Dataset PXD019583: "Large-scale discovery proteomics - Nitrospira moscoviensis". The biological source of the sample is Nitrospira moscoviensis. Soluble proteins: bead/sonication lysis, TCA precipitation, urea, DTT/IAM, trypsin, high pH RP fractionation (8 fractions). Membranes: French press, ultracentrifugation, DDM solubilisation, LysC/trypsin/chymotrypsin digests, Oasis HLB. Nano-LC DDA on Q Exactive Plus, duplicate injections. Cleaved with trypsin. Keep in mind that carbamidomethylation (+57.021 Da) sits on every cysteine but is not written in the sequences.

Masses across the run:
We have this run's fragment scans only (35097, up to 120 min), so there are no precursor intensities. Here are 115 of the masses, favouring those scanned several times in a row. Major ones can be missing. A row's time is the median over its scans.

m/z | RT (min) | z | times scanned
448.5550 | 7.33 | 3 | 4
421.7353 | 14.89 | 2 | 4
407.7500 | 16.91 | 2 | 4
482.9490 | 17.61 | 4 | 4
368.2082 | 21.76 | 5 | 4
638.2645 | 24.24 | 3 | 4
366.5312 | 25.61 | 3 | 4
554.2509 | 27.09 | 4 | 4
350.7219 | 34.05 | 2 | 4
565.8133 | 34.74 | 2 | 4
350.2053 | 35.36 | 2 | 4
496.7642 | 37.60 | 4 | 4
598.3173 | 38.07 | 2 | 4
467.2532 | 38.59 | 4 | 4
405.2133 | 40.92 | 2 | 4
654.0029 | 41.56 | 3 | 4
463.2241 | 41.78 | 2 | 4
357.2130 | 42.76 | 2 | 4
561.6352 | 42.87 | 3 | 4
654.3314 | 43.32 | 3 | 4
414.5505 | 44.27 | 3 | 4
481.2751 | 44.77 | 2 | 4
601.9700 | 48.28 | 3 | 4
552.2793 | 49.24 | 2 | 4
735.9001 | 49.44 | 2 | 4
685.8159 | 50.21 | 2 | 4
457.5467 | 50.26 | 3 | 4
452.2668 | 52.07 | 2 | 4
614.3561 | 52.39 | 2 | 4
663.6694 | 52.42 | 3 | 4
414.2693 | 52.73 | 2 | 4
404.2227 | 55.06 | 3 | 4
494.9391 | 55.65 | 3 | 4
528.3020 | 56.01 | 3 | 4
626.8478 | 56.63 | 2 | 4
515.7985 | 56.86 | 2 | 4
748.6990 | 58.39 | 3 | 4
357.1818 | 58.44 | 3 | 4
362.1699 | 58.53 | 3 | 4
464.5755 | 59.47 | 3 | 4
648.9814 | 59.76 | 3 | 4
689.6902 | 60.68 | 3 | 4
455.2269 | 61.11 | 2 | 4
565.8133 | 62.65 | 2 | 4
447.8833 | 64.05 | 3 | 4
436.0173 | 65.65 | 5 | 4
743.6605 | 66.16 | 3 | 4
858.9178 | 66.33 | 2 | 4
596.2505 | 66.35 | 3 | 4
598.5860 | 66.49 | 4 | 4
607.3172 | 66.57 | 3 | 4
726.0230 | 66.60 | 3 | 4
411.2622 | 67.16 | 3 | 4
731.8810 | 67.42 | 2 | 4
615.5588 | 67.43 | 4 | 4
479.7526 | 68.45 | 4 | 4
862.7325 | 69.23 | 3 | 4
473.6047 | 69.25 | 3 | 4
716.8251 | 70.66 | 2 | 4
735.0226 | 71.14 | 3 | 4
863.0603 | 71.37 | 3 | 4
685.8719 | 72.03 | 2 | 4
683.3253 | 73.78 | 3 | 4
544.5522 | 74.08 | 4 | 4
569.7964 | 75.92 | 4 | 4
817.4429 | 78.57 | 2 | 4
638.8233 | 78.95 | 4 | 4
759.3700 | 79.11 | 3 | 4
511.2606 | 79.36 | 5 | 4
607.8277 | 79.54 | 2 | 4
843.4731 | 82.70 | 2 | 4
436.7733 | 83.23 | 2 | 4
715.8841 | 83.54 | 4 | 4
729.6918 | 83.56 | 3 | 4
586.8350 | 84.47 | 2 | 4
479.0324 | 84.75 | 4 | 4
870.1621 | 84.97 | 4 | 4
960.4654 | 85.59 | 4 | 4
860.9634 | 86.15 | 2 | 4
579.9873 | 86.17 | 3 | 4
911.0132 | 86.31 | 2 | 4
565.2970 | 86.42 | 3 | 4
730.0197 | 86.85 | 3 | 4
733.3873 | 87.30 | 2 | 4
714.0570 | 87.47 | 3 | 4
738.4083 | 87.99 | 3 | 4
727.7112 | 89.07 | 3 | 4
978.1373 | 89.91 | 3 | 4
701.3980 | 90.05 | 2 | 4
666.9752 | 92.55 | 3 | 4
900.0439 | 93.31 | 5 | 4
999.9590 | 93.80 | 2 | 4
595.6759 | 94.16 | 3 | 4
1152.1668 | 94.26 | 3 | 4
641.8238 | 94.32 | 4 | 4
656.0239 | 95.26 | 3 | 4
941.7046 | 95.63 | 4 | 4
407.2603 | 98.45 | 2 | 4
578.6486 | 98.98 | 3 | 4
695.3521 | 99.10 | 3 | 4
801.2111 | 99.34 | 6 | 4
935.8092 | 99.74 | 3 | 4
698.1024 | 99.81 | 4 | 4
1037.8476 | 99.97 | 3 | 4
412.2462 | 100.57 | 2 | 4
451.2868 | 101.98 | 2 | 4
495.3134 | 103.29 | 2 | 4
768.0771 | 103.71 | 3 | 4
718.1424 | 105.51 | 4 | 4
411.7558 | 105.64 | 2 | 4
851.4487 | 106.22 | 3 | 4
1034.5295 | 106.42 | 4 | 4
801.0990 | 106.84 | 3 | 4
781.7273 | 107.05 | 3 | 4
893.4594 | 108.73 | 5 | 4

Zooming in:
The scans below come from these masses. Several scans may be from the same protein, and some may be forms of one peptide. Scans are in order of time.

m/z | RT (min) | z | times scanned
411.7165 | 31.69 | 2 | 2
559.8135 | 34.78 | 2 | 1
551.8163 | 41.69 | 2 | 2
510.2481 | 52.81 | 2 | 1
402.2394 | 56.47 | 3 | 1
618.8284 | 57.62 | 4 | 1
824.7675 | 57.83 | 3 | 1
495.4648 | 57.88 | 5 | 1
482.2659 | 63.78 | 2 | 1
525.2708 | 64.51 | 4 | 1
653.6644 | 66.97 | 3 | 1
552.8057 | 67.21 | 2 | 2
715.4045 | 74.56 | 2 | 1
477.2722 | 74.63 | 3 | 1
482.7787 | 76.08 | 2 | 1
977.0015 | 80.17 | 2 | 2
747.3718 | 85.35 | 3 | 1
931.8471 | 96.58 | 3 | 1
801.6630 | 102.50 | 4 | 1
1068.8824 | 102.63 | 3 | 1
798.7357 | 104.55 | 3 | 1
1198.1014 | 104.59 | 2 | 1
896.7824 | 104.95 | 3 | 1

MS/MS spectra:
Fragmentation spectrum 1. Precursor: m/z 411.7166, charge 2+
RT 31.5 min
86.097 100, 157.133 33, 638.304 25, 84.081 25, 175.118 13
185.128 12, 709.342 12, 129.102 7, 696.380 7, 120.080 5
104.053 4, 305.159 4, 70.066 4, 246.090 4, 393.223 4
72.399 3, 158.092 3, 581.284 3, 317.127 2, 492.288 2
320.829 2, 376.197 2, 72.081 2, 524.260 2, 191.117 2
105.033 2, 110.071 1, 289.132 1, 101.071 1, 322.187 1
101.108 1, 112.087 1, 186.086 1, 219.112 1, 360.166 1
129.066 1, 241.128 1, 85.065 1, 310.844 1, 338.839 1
Likeliest peptide: LAGGMAFR (99%)
Protein: Uncharacterized protein (NITMOv2_1266, A0A0K2G9Z6)
Matched peaks: {"immonium L/I": 86.097, "internal-AG-CO": 101.071, "immonium M": 104.053, "immonium R-NH3": 112.087, "immonium F": 120.080, "internal-AG": 129.066, "a2": 157.133, "y1-NH3": 158.092, "y1": 175.118, "b2": 185.128, "internal-AGG": 186.086, "internal-AF-CO": 191.117, "internal-AF": 219.112, "internal-GGM": 246.090, "y2-NH3": 305.159, "internal-AGGM": 317.127, "y2": 322.187, "y3-NH3": 376.197, "y3": 393.223, "y4": 524.260, "y5": 581.284, "y6": 638.304, "y7": 709.342}

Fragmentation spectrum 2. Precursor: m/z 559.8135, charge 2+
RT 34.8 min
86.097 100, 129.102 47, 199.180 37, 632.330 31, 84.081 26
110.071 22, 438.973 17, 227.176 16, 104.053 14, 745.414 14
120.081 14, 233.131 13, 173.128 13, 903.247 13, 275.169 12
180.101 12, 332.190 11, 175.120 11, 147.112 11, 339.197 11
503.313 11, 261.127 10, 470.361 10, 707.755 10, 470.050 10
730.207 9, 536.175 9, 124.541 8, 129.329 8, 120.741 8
Likeliest peptide: ILM(ox)IAGTAGAGK (99%)
Protein: Novel STAND NTPase 5 domain-containing protein (NITMOv2_0746, A0A0K2G995)
Matched peaks: {"immonium K-NH3": 84.081, "immonium L/I": 86.097, "immonium M": 104.053, "y1-H2O": 129.102, "y1": 147.112, "a2": 199.180, "b2": 227.176, "y3": 275.169, "y4": 332.190, "y8": 632.330, "y9": 745.414}

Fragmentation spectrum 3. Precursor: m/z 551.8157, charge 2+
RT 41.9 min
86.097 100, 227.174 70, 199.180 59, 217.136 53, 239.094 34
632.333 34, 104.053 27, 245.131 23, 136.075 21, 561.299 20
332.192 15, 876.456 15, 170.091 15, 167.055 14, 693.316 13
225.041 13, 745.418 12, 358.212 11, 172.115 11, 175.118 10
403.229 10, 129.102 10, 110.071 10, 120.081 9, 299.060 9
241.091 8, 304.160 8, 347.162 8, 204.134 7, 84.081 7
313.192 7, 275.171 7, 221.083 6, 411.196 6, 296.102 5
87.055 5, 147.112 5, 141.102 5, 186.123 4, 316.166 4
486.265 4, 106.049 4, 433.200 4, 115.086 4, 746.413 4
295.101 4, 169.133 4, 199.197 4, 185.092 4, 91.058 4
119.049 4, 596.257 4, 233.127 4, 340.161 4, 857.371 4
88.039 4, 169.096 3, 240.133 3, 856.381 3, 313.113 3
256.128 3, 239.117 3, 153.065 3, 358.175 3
Compared with scan 2, the neutral mass is about 16.00 Da lighter. Recurring here: that scan's b2, y1, y3, y4, y8 and y9.
Likeliest peptide: ILMIAGTAGAGK (99%)
Protein: Novel STAND NTPase 5 domain-containing protein (NITMOv2_0746, A0A0K2G995)
Matched peaks: {"immonium K-NH3": 84.081, "immonium L/I": 86.097, "immonium M": 104.053, "y1-H2O": 129.102, "y1": 147.112, "y2-H2O": 186.123, "a2": 199.180, "y2": 204.134, "internal-LM-CO": 217.136, "b2": 227.174, "internal-LM": 245.131, "y3": 275.171, "internal-MIA": 316.166, "y4": 332.192, "b3": 358.212, "y5": 403.229, "y6-H2O": 486.265, "y7": 561.299, "y8": 632.333, "y9": 745.418, "y10": 876.456}

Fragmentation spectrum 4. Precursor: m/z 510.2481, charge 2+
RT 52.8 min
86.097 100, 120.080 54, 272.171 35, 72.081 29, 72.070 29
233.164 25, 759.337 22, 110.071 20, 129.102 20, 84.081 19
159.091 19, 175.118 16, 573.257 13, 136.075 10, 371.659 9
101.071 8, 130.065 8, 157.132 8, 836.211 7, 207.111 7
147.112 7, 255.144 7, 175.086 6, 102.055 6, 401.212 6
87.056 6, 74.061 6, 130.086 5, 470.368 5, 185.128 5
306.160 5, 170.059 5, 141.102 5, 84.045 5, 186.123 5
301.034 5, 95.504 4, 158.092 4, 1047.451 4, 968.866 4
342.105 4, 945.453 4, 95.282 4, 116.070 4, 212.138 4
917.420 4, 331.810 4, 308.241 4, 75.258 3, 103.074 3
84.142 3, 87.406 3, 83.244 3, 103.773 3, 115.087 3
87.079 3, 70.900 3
Likeliest peptide: LFWGDEPR (99%)
Protein: J domain-containing protein (NITMOv2_1030, A0A0K2G918)
Matched peaks: {"immonium E-H2O": 84.045, "immonium L/I": 86.097, "immonium E": 102.055, "immonium F": 120.080, "y1-NH3": 158.092, "immonium W": 159.091, "y1": 175.118, "a2": 233.164, "y2-NH3": 255.144, "y2": 272.171, "y6-NH3 2+": 371.659, "y3": 401.212, "y5": 573.257, "y6": 759.337}

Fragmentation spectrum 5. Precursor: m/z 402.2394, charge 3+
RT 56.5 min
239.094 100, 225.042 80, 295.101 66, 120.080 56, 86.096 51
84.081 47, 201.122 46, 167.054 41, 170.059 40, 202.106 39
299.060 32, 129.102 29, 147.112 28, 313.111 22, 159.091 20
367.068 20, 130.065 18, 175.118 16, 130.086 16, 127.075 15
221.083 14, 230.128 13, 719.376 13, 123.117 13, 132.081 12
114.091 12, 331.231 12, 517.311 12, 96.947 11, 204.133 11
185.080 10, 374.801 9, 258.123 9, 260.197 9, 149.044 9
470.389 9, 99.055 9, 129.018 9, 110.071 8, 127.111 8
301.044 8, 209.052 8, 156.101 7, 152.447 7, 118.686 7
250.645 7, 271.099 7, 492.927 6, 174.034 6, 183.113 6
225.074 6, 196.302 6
Likeliest peptide: LKEAVFWAIK (70%)
Protein: HEAT repeat domain-containing protein (NITMOv2_0196, A0A0K2G6N6), if the peptide is right
Matched peaks: {"immonium K-NH3": 84.081, "immonium L/I": 86.096, "immonium F": 120.080, "y1-H2O": 129.102, "y1-NH3": 130.086, "y1": 147.112, "immonium W": 159.091, "y4-NH3 2+": 250.645, "y2": 260.197, "y3": 331.231, "y4": 517.311}

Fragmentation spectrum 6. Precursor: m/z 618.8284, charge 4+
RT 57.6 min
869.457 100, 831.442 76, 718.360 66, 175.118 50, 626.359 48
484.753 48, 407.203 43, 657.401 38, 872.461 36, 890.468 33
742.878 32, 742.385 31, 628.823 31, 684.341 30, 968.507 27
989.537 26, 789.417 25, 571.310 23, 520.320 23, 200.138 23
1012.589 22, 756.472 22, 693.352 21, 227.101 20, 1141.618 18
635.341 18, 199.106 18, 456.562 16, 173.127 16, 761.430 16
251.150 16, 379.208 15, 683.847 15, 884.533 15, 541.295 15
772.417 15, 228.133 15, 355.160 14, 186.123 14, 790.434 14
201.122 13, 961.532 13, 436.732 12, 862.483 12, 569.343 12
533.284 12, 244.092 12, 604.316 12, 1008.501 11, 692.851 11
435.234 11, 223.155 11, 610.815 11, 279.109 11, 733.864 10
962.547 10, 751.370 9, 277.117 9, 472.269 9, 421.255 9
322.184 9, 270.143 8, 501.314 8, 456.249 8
Likeliest peptide: RLGELGYTVVQDSGKPHDVVFR (99%)
Protein: HEAT repeat domain-containing protein (NITMOv2_0196, A0A0K2G6N6)
Matched peaks: {"internal-TV-CO": 173.127, "y1": 175.118, "internal-GK": 186.123, "internal-VQ-CO": 200.138, "internal-TV": 201.122, "internal-VQ": 228.133, "internal-QD": 244.092, "y2": 322.184, "y3": 421.255, "y7 2+": 435.234, "b8-H2O 2+": 436.732, "b4": 456.249, "y4": 520.320, "b5": 569.343, "y10 2+": 571.310, "b6": 626.359, "y11 2+": 628.823, "y5": 635.341, "y12-H2O 2+": 683.847, "y12-NH3 2+": 684.341, "y12 2+": 692.851, "y13-NH3 2+": 733.864, "y13 2+": 742.385, "a7": 761.430, "y6": 772.417, "b7": 789.417, "y7": 869.457, "b8-H2O": 872.461, "b8": 890.468, "b9": 989.537, "y10": 1141.618}

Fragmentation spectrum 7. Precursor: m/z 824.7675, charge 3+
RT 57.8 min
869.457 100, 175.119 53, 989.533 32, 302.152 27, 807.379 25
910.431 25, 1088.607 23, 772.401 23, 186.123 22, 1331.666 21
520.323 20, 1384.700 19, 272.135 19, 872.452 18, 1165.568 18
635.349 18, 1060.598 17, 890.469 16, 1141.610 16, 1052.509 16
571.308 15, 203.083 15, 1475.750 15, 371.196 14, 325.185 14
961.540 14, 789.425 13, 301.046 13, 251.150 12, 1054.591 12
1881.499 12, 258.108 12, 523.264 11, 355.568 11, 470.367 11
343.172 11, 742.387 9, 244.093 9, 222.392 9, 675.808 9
The same neutral mass as scan 6, in a different charge state and at about the same time. Recurring here: that scan's y1, y4, y5, y6, y7, y10, y10 2+ and y13 2+.
Likeliest peptide: RLGELGYTVVQDSGKPHDVVFR (99%)
Protein: HEAT repeat domain-containing protein (NITMOv2_0196, A0A0K2G6N6)
Matched peaks: {"y1": 175.119, "internal-GK": 186.123, "internal-QD": 244.093, "y4": 520.323, "y10 2+": 571.308, "y5": 635.349, "y13 2+": 742.387, "y6": 772.401, "b7": 789.425, "y7": 869.457, "b8-H2O": 872.452, "b8": 890.469, "a9": 961.540, "b9": 989.533, "y9": 1054.591, "b10": 1088.607, "y10": 1141.610, "y12": 1384.700, "b14": 1475.750}

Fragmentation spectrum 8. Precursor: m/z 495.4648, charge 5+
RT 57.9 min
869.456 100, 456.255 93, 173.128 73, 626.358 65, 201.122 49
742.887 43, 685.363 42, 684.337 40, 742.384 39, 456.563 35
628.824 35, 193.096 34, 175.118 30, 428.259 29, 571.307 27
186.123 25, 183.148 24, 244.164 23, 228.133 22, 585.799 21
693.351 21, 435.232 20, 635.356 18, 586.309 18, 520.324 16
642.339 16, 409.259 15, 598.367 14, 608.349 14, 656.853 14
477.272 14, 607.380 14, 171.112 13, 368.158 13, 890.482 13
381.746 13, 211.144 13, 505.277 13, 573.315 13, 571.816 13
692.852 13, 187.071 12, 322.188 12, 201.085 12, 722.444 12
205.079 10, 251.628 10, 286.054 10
Likeliest peptide: RLGELGYTVVQDSGKPHDVVFR at M+1 (99%)
Protein: HEAT repeat domain-containing protein (NITMOv2_0196, A0A0K2G6N6)
Matched peaks: {"internal-LG": 171.112, "internal-TV-CO": 173.128, "y1": 175.118, "internal-GK": 186.123, "internal-GE": 187.071, "internal-TV": 201.122, "internal-VQ": 228.133, "y2": 322.188, "a4": 428.259, "y7 2+": 435.232, "b4": 456.255, "y4": 520.324, "y10 2+": 571.307, "a6": 598.367, "b6-H2O": 608.349, "b6": 626.358, "y11 2+": 628.824, "y5": 635.356, "y12-NH3 2+": 684.337, "y12 2+": 692.852, "y12 2+ isotope": 693.351, "y13 2+": 742.384, "y13 2+ isotope": 742.887, "y7": 869.456, "b8": 890.482}

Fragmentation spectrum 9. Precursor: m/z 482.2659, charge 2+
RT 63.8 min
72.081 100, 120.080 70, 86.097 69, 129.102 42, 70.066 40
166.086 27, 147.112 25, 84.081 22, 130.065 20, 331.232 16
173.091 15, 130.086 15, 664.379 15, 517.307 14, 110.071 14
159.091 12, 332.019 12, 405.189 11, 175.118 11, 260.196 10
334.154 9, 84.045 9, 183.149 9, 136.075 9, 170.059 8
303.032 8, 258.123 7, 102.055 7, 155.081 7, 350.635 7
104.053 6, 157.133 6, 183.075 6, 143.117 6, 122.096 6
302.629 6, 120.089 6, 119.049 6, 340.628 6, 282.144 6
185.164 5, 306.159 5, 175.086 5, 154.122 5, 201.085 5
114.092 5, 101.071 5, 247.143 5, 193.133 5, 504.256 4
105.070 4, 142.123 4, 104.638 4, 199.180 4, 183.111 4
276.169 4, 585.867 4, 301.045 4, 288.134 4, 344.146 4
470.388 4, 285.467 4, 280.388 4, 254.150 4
Likeliest peptide: EAVFWAIK (99%)
Protein: HEAT repeat domain-containing protein (NITMOv2_0196, A0A0K2G6N6)
Matched peaks: {"immonium V": 72.081, "immonium E-H2O": 84.045, "immonium K-NH3": 84.081, "immonium L/I": 86.097, "a1": 102.055, "immonium F": 120.080, "y1-H2O": 129.102, "y1-NH3": 130.086, "y1": 147.112, "immonium W": 159.091, "a2": 173.091, "b2-H2O": 183.075, "b2": 201.085, "internal-VF": 247.143, "internal-WA": 258.123, "y2": 260.196, "b3-H2O": 282.144, "internal-FW-CO": 306.159, "y3": 331.232, "internal-FW": 334.154, "internal-FWA": 405.189, "internal-AVFW": 504.256, "y4": 517.307, "y5": 664.379}

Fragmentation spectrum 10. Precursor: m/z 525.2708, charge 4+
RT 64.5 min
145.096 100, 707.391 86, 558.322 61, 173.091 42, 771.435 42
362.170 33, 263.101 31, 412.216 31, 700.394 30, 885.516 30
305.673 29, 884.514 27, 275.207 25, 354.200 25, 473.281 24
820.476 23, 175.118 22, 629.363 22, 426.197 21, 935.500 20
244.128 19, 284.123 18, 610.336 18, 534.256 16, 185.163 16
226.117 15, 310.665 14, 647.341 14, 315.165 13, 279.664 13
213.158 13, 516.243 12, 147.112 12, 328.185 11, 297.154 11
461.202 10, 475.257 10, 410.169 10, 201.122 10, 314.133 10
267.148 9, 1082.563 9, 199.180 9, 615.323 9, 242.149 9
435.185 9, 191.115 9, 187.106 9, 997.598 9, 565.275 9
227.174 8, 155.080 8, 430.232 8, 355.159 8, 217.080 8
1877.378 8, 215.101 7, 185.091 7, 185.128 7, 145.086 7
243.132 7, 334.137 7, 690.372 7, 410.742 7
Likeliest peptide: LQDKAPSEFFDLPHGLQR (99%)
Protein: Novel STAND NTPase 5 domain-containing protein (NITMOv2_0746, A0A0K2G995)
Matched peaks: {"y1": 175.118, "b2": 242.149, "y5 2+": 305.673, "internal-PSE": 314.133, "internal-DKA": 315.165, "y6 2+": 354.200, "internal-FFD": 410.169, "y7 2+": 410.742, "internal-DKAP": 412.216, "internal-PSEF": 461.202, "y4": 473.281, "y5": 610.336, "y10 2+": 615.323, "y6-NH3": 690.372, "y6": 707.391, "y7": 820.476, "y8": 935.500, "y9": 1082.563}

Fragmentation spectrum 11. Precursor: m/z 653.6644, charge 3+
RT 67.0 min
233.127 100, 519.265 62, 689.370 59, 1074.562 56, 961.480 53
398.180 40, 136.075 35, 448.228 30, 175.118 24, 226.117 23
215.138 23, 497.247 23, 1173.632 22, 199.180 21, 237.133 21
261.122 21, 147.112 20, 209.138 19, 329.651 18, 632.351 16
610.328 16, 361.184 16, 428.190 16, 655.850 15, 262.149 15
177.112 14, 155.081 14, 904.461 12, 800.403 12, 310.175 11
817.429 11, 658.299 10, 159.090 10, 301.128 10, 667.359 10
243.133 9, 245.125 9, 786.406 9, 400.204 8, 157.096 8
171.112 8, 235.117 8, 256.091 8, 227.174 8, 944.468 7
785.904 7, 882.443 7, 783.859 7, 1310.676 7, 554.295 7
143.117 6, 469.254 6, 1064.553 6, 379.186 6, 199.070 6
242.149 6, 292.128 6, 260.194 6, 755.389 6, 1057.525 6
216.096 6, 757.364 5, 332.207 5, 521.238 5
Likeliest peptide: AGPYPYHVLGSQGLAWSR (99%)
Protein: Novel STAND NTPase 5 domain-containing protein (NITMOv2_0746, A0A0K2G995)
Matched peaks: {"immonium Y": 136.075, "internal-LG-CO": 143.117, "internal-GP": 155.081, "immonium W": 159.090, "internal-LG": 171.112, "y1": 175.118, "internal-HV-CO": 209.138, "internal-SQ": 216.096, "b3": 226.117, "internal-PY-CO": 233.127, "internal-HV": 237.133, "internal-GLA": 242.149, "y2-NH3": 245.125, "internal-PY": 261.122, "y2": 262.149, "internal-YH": 301.128, "internal-PYH": 398.180, "y3": 448.228, "internal-PYHV": 497.247, "y4": 519.265, "internal-PYPY": 521.238, "internal-PYHVL": 610.328, "y5": 632.351, "y12 2+": 655.850, "internal-PYPYH": 658.299, "y6": 689.370, "internal-PYPYHV": 757.364, "y14 2+": 785.904, "y14 2+ isotope": 786.406, "y7-NH3": 800.403, "y7": 817.429, "y8": 904.461, "y17 2+": 944.468, "y9": 961.480, "y10": 1074.562, "y11": 1173.632}

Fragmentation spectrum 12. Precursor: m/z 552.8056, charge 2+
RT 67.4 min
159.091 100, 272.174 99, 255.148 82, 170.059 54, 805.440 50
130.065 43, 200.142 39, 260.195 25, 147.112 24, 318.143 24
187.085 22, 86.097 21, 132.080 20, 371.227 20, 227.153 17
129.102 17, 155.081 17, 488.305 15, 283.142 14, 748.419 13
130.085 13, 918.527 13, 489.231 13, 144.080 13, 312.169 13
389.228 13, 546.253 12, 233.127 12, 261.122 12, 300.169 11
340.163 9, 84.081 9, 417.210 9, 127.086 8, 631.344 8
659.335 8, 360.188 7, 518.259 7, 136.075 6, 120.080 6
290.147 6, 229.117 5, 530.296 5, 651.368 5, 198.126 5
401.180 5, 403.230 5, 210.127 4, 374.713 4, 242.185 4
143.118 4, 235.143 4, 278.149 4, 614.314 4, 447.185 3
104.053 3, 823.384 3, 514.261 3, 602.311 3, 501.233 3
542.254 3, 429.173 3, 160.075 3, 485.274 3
Likeliest peptide: WLGPYVELK (99%)
Protein: Uncharacterized protein (NITMOv2_1266, A0A0K2G9Z6)
Matched peaks: {"immonium K-NH3": 84.081, "immonium L/I": 86.097, "internal-GP-CO": 127.086, "y1-H2O": 129.102, "y1-NH3": 130.085, "immonium Y": 136.075, "y1": 147.112, "internal-GP": 155.081, "immonium W": 159.091, "internal-VE": 229.117, "internal-PY-CO": 233.127, "y2-H2O": 242.185, "y2": 260.195, "internal-PY": 261.122, "a2": 272.174, "b2": 300.169, "internal-GPY": 318.143, "internal-PYV": 360.188, "y3-H2O": 371.227, "y6 2+": 374.713, "internal-GPYV": 417.210, "y4": 488.305, "internal-PYVE": 489.231, "internal-PYVEL": 602.311, "y5": 651.368, "y6": 748.419, "y7": 805.440, "y8": 918.527}

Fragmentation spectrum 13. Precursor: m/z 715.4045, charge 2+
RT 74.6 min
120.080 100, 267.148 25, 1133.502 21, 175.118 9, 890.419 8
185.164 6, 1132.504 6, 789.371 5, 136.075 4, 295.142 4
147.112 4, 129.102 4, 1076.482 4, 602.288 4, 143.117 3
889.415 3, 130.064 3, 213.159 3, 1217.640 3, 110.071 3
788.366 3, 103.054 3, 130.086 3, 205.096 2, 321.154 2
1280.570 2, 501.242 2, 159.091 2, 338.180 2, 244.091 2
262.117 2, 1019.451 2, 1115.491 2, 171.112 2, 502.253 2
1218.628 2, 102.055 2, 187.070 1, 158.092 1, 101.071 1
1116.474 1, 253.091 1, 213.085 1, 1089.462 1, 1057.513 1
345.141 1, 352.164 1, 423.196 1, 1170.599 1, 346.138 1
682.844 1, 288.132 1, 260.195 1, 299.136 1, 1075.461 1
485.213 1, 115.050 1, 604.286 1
Likeliest peptide: VIAEMIRDELLK (90%)
Protein: Novel STAND NTPase 5 domain-containing protein (NITMOv2_0746, A0A0K2G995)
Matched peaks: {"immonium E": 102.055, "y1-H2O": 129.102, "y1-NH3": 130.086, "y1": 147.112, "a2": 185.164, "b2": 213.159, "y2": 260.195, "y10": 1217.640}
Probable co-eluting peptide: FFGGETWTYYR/2 at m/z 713.82, with y1 175.118, b2 295.142, y2 338.180, b3 352.164, y3 501.242, y4 602.288, y5 788.366, y6 889.415, b9 1089.462, y9 1132.504

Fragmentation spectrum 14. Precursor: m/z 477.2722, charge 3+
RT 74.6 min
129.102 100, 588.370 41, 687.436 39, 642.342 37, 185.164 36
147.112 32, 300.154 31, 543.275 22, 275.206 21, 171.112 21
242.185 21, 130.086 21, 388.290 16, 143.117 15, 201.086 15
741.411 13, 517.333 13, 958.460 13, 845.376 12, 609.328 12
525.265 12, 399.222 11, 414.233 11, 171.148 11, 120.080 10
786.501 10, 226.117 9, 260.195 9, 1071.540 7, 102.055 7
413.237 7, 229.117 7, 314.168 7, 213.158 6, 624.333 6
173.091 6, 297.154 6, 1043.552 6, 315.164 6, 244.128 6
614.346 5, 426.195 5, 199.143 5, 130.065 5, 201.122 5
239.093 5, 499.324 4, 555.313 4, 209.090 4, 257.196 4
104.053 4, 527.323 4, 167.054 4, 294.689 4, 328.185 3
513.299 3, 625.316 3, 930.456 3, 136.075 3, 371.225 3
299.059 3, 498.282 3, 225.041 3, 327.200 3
Same neutral mass as scan 13, in a different charge state and at about the same time. Shared peaks include that scan's b2, y1 and y2.
Likeliest peptide: VIAEMIRDELLK (90%)
Protein: Novel STAND NTPase 5 domain-containing protein (NITMOv2_0746, A0A0K2G995)
Matched peaks: {"immonium E": 102.055, "immonium M": 104.053, "y1-H2O": 129.102, "y1-NH3": 130.086, "y1": 147.112, "a2": 185.164, "b2": 213.158, "y2-H2O": 242.185, "y2": 260.195, "b4": 413.237, "y10 2+": 609.328}

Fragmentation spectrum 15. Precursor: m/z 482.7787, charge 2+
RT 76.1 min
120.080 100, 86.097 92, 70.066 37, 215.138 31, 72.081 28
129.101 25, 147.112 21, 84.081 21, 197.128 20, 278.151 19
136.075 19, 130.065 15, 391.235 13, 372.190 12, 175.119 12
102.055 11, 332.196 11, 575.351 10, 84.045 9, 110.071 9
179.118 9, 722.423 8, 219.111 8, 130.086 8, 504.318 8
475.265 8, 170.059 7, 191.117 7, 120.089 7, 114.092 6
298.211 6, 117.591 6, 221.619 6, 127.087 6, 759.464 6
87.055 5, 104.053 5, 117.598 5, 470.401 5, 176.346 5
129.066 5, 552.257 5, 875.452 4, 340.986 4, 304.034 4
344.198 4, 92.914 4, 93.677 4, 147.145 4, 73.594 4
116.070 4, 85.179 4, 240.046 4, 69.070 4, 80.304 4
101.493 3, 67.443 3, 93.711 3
Likeliest peptide: ELFAILMK (99%)
Protein: J domain-containing protein (NITMOv2_1030, A0A0K2G918)
Matched peaks: {"immonium E-H2O": 84.045, "immonium K-NH3": 84.081, "immonium L/I": 86.097, "a1": 102.055, "immonium M": 104.053, "immonium F": 120.080, "y1-H2O": 129.101, "y1-NH3": 130.086, "y1": 147.112, "internal-FA-CO": 191.117, "a2": 215.138, "internal-FA": 219.111, "y2": 278.151, "internal-AIL": 298.211, "internal-LFA": 332.196, "b3-H2O": 372.190, "y3": 391.235, "y4": 504.318, "y5": 575.351, "y6": 722.423}

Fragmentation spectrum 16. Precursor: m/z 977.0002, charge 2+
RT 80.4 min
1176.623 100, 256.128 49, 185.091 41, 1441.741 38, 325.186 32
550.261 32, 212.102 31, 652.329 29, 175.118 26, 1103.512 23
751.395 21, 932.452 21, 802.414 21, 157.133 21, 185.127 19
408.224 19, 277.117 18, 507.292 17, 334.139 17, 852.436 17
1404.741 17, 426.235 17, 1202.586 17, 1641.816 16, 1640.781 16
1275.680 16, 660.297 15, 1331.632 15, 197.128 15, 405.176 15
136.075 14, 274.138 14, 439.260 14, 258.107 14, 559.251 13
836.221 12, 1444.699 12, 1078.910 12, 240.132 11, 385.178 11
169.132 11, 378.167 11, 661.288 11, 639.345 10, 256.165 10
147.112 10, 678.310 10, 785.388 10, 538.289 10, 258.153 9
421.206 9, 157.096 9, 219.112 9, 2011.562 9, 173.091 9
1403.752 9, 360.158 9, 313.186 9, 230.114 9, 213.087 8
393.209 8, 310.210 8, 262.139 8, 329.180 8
Likeliest peptide: TTAFEGAVPNITVNYIDK (99%)
Protein: Uncharacterized protein (NITMOv2_1266, A0A0K2G9Z6)
Matched peaks: {"immonium Y": 136.075, "y1": 147.112, "b2-H2O": 185.091, "b3-H2O": 256.128, "internal-EGA": 258.107, "y2": 262.139, "b3": 274.138, "internal-PNI": 325.186, "internal-NIT": 329.180, "internal-FEG": 334.139, "a4": 393.209, "internal-AFEG": 405.176, "b4": 421.206, "internal-PNIT": 426.235, "y4": 538.289, "b5": 550.261, "internal-PNITVN": 639.345, "y5": 652.329, "b7-H2O": 660.297, "b7": 678.310, "y6": 751.395, "y7": 852.436, "y10": 1176.623, "b12": 1202.586, "y11": 1275.680, "y13": 1403.752}

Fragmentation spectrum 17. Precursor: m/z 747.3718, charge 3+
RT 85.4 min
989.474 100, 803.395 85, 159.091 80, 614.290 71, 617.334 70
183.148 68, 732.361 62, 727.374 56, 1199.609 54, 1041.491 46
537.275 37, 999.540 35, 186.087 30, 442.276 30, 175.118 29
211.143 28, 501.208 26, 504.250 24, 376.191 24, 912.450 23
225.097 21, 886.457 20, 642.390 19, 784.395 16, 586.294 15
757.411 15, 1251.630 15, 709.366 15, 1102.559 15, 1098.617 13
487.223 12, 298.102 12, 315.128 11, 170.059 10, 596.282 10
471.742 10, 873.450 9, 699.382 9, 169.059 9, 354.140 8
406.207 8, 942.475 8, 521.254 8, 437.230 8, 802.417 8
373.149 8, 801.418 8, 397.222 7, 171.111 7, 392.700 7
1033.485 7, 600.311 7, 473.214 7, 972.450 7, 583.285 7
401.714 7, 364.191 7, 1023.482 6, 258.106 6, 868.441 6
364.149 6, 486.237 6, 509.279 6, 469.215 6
Likeliest peptide: HSEFLLGQEPIWADIQSNR (99%)
Protein: Novel STAND NTPase 5 domain-containing protein (NITMOv2_0746, A0A0K2G995)
Matched peaks: {"immonium W": 159.091, "internal-LG": 171.111, "y1": 175.118, "internal-PI-CO": 183.148, "internal-GQ": 186.087, "internal-PI": 211.143, "b2": 225.097, "internal-QE": 258.106, "internal-GQE": 315.128, "b3": 354.140, "internal-SEF": 364.149, "b6 2+": 364.191, "internal-WAD": 373.149, "y3": 376.191, "b7 2+": 392.700, "internal-PIW": 397.222, "a4": 473.214, "y4-H2O": 486.237, "y4-NH3": 487.223, "b4": 501.208, "y4": 504.250, "b9 2+": 521.254, "internal-PIWAD": 583.285, "a5": 586.294, "b5-H2O": 596.282, "y10 2+": 600.311, "b5": 614.290, "y5": 617.334, "a6": 699.382, "b6-H2O": 709.366, "b6": 727.374, "y6": 732.361, "b7": 784.395, "y7": 803.395, "b8": 912.450, "y8-NH3": 972.450, "y8": 989.474, "b9-H2O": 1023.482, "b9": 1041.491, "y9": 1102.559, "y10": 1199.609, "b11": 1251.630}

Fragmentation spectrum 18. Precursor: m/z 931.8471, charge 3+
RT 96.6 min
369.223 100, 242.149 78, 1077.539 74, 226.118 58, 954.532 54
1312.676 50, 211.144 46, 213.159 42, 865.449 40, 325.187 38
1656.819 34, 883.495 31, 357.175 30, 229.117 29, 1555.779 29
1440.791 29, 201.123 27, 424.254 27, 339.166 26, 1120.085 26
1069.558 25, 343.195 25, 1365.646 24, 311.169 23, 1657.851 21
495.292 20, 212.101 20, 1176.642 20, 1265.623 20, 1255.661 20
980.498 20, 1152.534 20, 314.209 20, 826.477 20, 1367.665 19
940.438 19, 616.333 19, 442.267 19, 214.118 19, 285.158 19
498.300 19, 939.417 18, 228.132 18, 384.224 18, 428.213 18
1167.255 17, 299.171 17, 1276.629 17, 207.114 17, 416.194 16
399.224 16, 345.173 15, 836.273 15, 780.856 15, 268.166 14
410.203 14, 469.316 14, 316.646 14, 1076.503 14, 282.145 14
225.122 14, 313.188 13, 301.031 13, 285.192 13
Likeliest peptide: IQTVLVDAIALTDKGSVDAGPLAEVAAR (90%)
Protein: HEAT repeat domain-containing protein (NITMOv2_0196, A0A0K2G6N6)
Matched peaks: {"b2-NH3": 225.122, "internal-AGP": 226.118, "b2": 242.149, "internal-GPL": 268.166, "b3-H2O": 325.187, "b3": 343.195, "internal-TDK": 345.173, "internal-LVDA": 399.224, "b4-H2O": 424.254, "b4": 442.267, "y6": 616.333, "y8": 826.477, "y9": 883.495, "y10": 954.532, "y11": 1069.558, "y23 2+": 1120.085, "y24 2+": 1176.642, "y13": 1255.661, "y14": 1312.676, "y15": 1440.791, "y16": 1555.779, "y17": 1656.819}

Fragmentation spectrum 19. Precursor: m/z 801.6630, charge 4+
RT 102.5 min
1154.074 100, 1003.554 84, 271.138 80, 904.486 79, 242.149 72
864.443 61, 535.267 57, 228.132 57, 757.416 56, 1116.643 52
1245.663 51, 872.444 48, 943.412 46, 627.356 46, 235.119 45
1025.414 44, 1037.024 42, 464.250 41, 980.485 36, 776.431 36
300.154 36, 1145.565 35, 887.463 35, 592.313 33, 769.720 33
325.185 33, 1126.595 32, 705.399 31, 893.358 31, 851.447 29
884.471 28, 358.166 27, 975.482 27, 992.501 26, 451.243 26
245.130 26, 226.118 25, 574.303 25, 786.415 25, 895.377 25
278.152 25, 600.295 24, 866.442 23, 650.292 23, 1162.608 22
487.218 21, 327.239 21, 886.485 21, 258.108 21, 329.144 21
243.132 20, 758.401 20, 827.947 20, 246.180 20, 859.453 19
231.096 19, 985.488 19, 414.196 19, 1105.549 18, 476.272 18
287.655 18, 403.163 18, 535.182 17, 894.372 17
Likeliest peptide: GVNIGEINVPHLTDGDIESLLDVLDRENR at M+1 (90%)
Protein: Novel STAND NTPase 5 domain-containing protein (NITMOv2_0746, A0A0K2G995)
Matched peaks: {"b3": 271.138, "y4 2+": 287.655, "internal-IGE": 300.154, "internal-NIGE": 414.196, "y7 2+": 451.243, "y4": 574.303, "y20 3+": 769.720, "y13 2+": 786.415, "y15 2+": 872.444, "y17 2+": 980.485, "y18 2+": 1037.024, "y19 2+": 1105.549, "y20-NH3 2+": 1145.565, "y20 2+": 1154.074}

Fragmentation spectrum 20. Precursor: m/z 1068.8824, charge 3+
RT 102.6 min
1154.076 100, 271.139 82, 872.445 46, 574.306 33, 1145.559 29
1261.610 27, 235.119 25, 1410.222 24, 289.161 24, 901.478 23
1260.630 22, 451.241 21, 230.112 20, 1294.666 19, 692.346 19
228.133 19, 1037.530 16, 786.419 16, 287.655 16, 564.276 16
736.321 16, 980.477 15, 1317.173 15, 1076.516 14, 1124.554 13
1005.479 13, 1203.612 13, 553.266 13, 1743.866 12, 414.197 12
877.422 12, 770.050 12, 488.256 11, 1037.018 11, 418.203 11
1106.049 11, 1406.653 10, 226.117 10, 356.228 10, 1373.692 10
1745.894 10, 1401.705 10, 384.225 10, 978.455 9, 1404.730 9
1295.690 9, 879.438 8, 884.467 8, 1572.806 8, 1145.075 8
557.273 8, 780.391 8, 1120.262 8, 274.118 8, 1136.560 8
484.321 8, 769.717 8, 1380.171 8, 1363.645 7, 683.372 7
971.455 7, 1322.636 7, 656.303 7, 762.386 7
Likeliest peptide: GVNIGEINVPHLTDGDIESLLDVLDRENR at M+2 (99%)
Protein: Novel STAND NTPase 5 domain-containing protein (NITMOv2_0746, A0A0K2G995)
Matched peaks: {"internal-NI": 228.133, "internal-PH": 235.119, "b3": 271.139, "y4 2+": 287.655, "y2": 289.161, "a4": 356.228, "b4": 384.225, "internal-NIGE": 414.197, "y3": 418.203, "y7 2+": 451.241, "b6-NH3": 553.266, "y4-NH3": 557.273, "internal-PHLTD": 564.276, "y4": 574.306, "b7": 683.372, "b8-NH3": 780.391, "y13 2+": 786.419, "y15 2+": 872.445, "y7-NH3": 884.467, "y7": 901.478, "y17 2+": 980.477, "y18 2+": 1037.018, "b20 2+": 1037.530, "y20-H2O 2+": 1145.075, "y20-NH3 2+": 1145.559, "y20 2+": 1154.076, "y21 2+": 1203.612, "y22 2+": 1260.630, "y23 2+": 1317.173, "y25-NH3 2+": 1401.705, "y25 2+": 1410.222, "y15": 1743.866}

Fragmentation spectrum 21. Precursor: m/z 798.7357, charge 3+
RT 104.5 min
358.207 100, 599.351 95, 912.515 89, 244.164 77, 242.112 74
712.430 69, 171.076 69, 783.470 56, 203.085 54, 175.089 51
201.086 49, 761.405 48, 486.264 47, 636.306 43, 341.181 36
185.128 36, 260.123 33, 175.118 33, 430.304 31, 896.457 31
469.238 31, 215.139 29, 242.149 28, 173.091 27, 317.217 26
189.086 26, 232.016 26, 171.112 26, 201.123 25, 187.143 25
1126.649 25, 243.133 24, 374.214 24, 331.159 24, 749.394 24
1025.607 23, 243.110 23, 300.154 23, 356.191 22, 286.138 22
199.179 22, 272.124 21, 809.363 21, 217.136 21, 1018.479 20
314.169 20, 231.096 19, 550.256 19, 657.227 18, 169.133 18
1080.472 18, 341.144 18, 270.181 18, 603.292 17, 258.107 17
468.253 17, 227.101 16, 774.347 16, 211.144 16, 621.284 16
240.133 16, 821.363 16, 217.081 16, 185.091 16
Likeliest peptide: STAATDYVAEATSTIEAIIQNPK (99%)
Protein: Novel STAND NTPase 5 domain-containing protein (NITMOv2_0746, A0A0K2G995)
Matched peaks: {"b2-H2O": 171.076, "internal-VA": 171.112, "internal-TA": 173.091, "internal-AI": 185.128, "internal-TI-CO": 187.143, "b2": 189.086, "internal-AE": 201.086, "internal-TI": 215.139, "internal-TD": 217.081, "b3-H2O": 242.112, "internal-IQ": 242.149, "internal-QN": 243.110, "internal-IE": 243.133, "y2": 244.164, "b3": 260.123, "internal-AEA": 272.124, "internal-VAE": 300.154, "internal-IEA": 314.169, "b4": 331.159, "y3-NH3": 341.181, "internal-IQN": 356.191, "y3": 358.207, "y4-H2O": 468.253, "y4-NH3": 469.238, "y4": 486.264, "y5": 599.351, "y6": 712.430, "y14-NH3 2+": 749.394, "y7": 783.470, "b8": 809.363, "y8": 912.515, "y9": 1025.607, "b11": 1080.472, "y10": 1126.649}

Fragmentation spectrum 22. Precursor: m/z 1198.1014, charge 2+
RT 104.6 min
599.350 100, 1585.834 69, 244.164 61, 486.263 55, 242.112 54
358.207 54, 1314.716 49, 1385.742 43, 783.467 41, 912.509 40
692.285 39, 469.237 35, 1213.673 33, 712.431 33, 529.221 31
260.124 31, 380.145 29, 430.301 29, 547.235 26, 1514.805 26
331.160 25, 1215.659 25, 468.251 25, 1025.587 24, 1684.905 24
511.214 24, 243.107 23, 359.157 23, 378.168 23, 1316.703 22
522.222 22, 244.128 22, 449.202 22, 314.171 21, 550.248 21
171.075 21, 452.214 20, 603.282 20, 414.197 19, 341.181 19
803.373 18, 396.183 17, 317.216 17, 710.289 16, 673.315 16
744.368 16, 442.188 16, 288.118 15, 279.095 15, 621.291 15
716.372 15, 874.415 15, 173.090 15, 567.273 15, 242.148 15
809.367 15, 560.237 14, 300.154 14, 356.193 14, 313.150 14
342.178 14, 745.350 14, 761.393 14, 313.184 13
Likeliest peptide: STAATDYVAEATSTIEAIIQNPK at M+1 (99%)
Protein: Novel STAND NTPase 5 domain-containing protein (NITMOv2_0746, A0A0K2G995)
Matched peaks: {"b2-H2O": 171.075, "internal-TA": 173.090, "b3-H2O": 242.112, "internal-IQ": 242.148, "internal-QN": 243.107, "internal-TAA": 244.128, "y2": 244.164, "b3": 260.124, "internal-DY": 279.095, "internal-ATD": 288.118, "internal-VAE": 300.154, "b4-H2O": 313.150, "internal-IEA": 314.171, "b4": 331.160, "y3-NH3": 341.181, "internal-IQN": 356.193, "y3": 358.207, "internal-AATD": 359.157, "internal-TDY": 380.145, "b5-H2O": 414.197, "internal-DYVA": 449.202, "y4-H2O": 468.251, "y4-NH3": 469.237, "y4": 486.263, "b6-H2O": 529.221, "b6": 547.235, "y5": 599.350, "b7-H2O": 692.285, "b7": 710.289, "y6": 712.431, "y7": 783.467, "b8": 809.367, "y8": 912.509, "y9": 1025.587, "y11": 1213.673, "y12": 1314.716, "y13": 1385.742, "y14": 1514.805, "y15": 1585.834, "y16": 1684.905}

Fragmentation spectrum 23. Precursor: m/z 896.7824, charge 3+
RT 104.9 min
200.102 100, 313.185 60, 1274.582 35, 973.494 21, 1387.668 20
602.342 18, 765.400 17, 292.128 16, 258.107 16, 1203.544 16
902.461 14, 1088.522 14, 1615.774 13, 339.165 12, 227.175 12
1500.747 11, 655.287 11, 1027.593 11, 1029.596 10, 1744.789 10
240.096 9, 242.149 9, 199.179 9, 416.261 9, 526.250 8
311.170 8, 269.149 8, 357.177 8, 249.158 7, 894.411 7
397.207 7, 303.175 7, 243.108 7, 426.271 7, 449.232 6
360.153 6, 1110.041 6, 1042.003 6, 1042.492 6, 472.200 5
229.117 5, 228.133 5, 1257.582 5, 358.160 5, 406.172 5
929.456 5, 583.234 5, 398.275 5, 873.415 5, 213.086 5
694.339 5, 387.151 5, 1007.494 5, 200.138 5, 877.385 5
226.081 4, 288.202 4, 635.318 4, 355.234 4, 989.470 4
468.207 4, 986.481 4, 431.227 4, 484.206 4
Likeliest peptide: AQLLYQNLEDLLADDAHYWLQR (99%)
Protein: Novel STAND NTPase 5 domain-containing protein (NITMOv2_0746, A0A0K2G995)
Matched peaks: {"internal-LL-CO": 199.179, "b2": 200.102, "internal-NL-CO": 200.138, "internal-LL": 227.175, "internal-NL": 228.133, "internal-DL": 229.117, "internal-QL": 242.149, "internal-QN": 243.108, "internal-YQ": 292.128, "y2": 303.175, "b3": 313.185, "internal-NLE-H2O": 339.165, "internal-QLL": 355.234, "internal-NLE": 357.177, "internal-LED": 358.160, "a4": 398.275, "internal-YQN": 406.172, "y3": 416.261, "b4": 426.271, "internal-NLED": 472.200, "y4": 602.342, "y11 2+": 694.339, "y5": 765.400, "y6": 902.461, "y15 2+": 929.456, "y7": 973.494, "y16 2+": 986.481, "y17-NH3 2+": 1042.003, "y8": 1088.522, "y9": 1203.544, "y10": 1274.582, "y11": 1387.668, "y12": 1500.747, "y13": 1615.774}

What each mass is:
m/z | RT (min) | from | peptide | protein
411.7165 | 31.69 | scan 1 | LAGGMAFR | Uncharacterized protein (A0A0K2G9Z6)
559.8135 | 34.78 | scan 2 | ILM(ox)IAGTAGAGK | Novel STAND NTPase 5 domain-containing protein (A0A0K2G995)
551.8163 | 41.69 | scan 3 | ILMIAGTAGAGK | Novel STAND NTPase 5 domain-containing protein (A0A0K2G995)
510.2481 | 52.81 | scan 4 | LFWGDEPR | J domain-containing protein (A0A0K2G918)
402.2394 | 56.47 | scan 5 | LKEAVFWAIK (uncertain) | HEAT repeat domain-containing protein (A0A0K2G6N6), if the peptide is right
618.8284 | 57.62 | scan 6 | RLGELGYTVVQDSGKPHDVVFR | HEAT repeat domain-containing protein (A0A0K2G6N6)
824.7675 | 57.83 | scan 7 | RLGELGYTVVQDSGKPHDVVFR | HEAT repeat domain-containing protein (A0A0K2G6N6)
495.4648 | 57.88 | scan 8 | RLGELGYTVVQDSGKPHDVVFR at M+1 | HEAT repeat domain-containing protein (A0A0K2G6N6)
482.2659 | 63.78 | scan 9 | EAVFWAIK | HEAT repeat domain-containing protein (A0A0K2G6N6)
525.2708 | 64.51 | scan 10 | LQDKAPSEFFDLPHGLQR | Novel STAND NTPase 5 domain-containing protein (A0A0K2G995)
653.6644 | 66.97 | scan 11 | AGPYPYHVLGSQGLAWSR | Novel STAND NTPase 5 domain-containing protein (A0A0K2G995)
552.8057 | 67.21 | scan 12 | WLGPYVELK | Uncharacterized protein (A0A0K2G9Z6)
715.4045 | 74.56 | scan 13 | VIAEMIRDELLK | Novel STAND NTPase 5 domain-containing protein (A0A0K2G995)
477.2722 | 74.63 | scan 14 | VIAEMIRDELLK | Novel STAND NTPase 5 domain-containing protein (A0A0K2G995)
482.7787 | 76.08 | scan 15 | ELFAILMK | J domain-containing protein (A0A0K2G918)
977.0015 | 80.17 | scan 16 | TTAFEGAVPNITVNYIDK | Uncharacterized protein (A0A0K2G9Z6)
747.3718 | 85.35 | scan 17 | HSEFLLGQEPIWADIQSNR | Novel STAND NTPase 5 domain-containing protein (A0A0K2G995)
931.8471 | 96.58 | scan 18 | IQTVLVDAIALTDKGSVDAGPLAEVAAR | HEAT repeat domain-containing protein (A0A0K2G6N6)
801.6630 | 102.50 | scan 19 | GVNIGEINVPHLTDGDIESLLDVLDRENR at M+1 | Novel STAND NTPase 5 domain-containing protein (A0A0K2G995)
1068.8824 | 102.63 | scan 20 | GVNIGEINVPHLTDGDIESLLDVLDRENR at M+2 | Novel STAND NTPase 5 domain-containing protein (A0A0K2G995)
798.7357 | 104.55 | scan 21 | STAATDYVAEATSTIEAIIQNPK | Novel STAND NTPase 5 domain-containing protein (A0A0K2G995)
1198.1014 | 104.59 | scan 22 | STAATDYVAEATSTIEAIIQNPK at M+1 | Novel STAND NTPase 5 domain-containing protein (A0A0K2G995)
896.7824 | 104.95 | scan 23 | AQLLYQNLEDLLADDAHYWLQR | Novel STAND NTPase 5 domain-containing protein (A0A0K2G995)

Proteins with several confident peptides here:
- Scans 1, 12 and 16: 3 peptides of Uncharacterized protein (NITMOv2_1266, A0A0K2G9Z6). These scans cover residues 173-190 and 284-300 of its 322 residues.
- Scans 2, 3, 10, 11, 13, 14, 17, 19, 20, 21, 22 and 23: 8 peptides of Novel STAND NTPase 5 domain-containing protein (NITMOv2_0746, A0A0K2G995). These scans cover residues 323-341, 367-378, 471-499, 536-553, 611-622, 673-694 and 742-782 of its 836 residues.
- Scans 4 and 15: 2 peptides of J domain-containing protein (NITMOv2_1030, A0A0K2G918). These scans cover residues 69-76 and 100-107 of its 212 residues.
- Scans 6, 7, 8, 9 and 18: 3 peptides of HEAT repeat domain-containing protein (NITMOv2_0196, A0A0K2G6N6). These scans cover residues 40-89 and 343-350 of its 359 residues. Scan 5 may belong here too.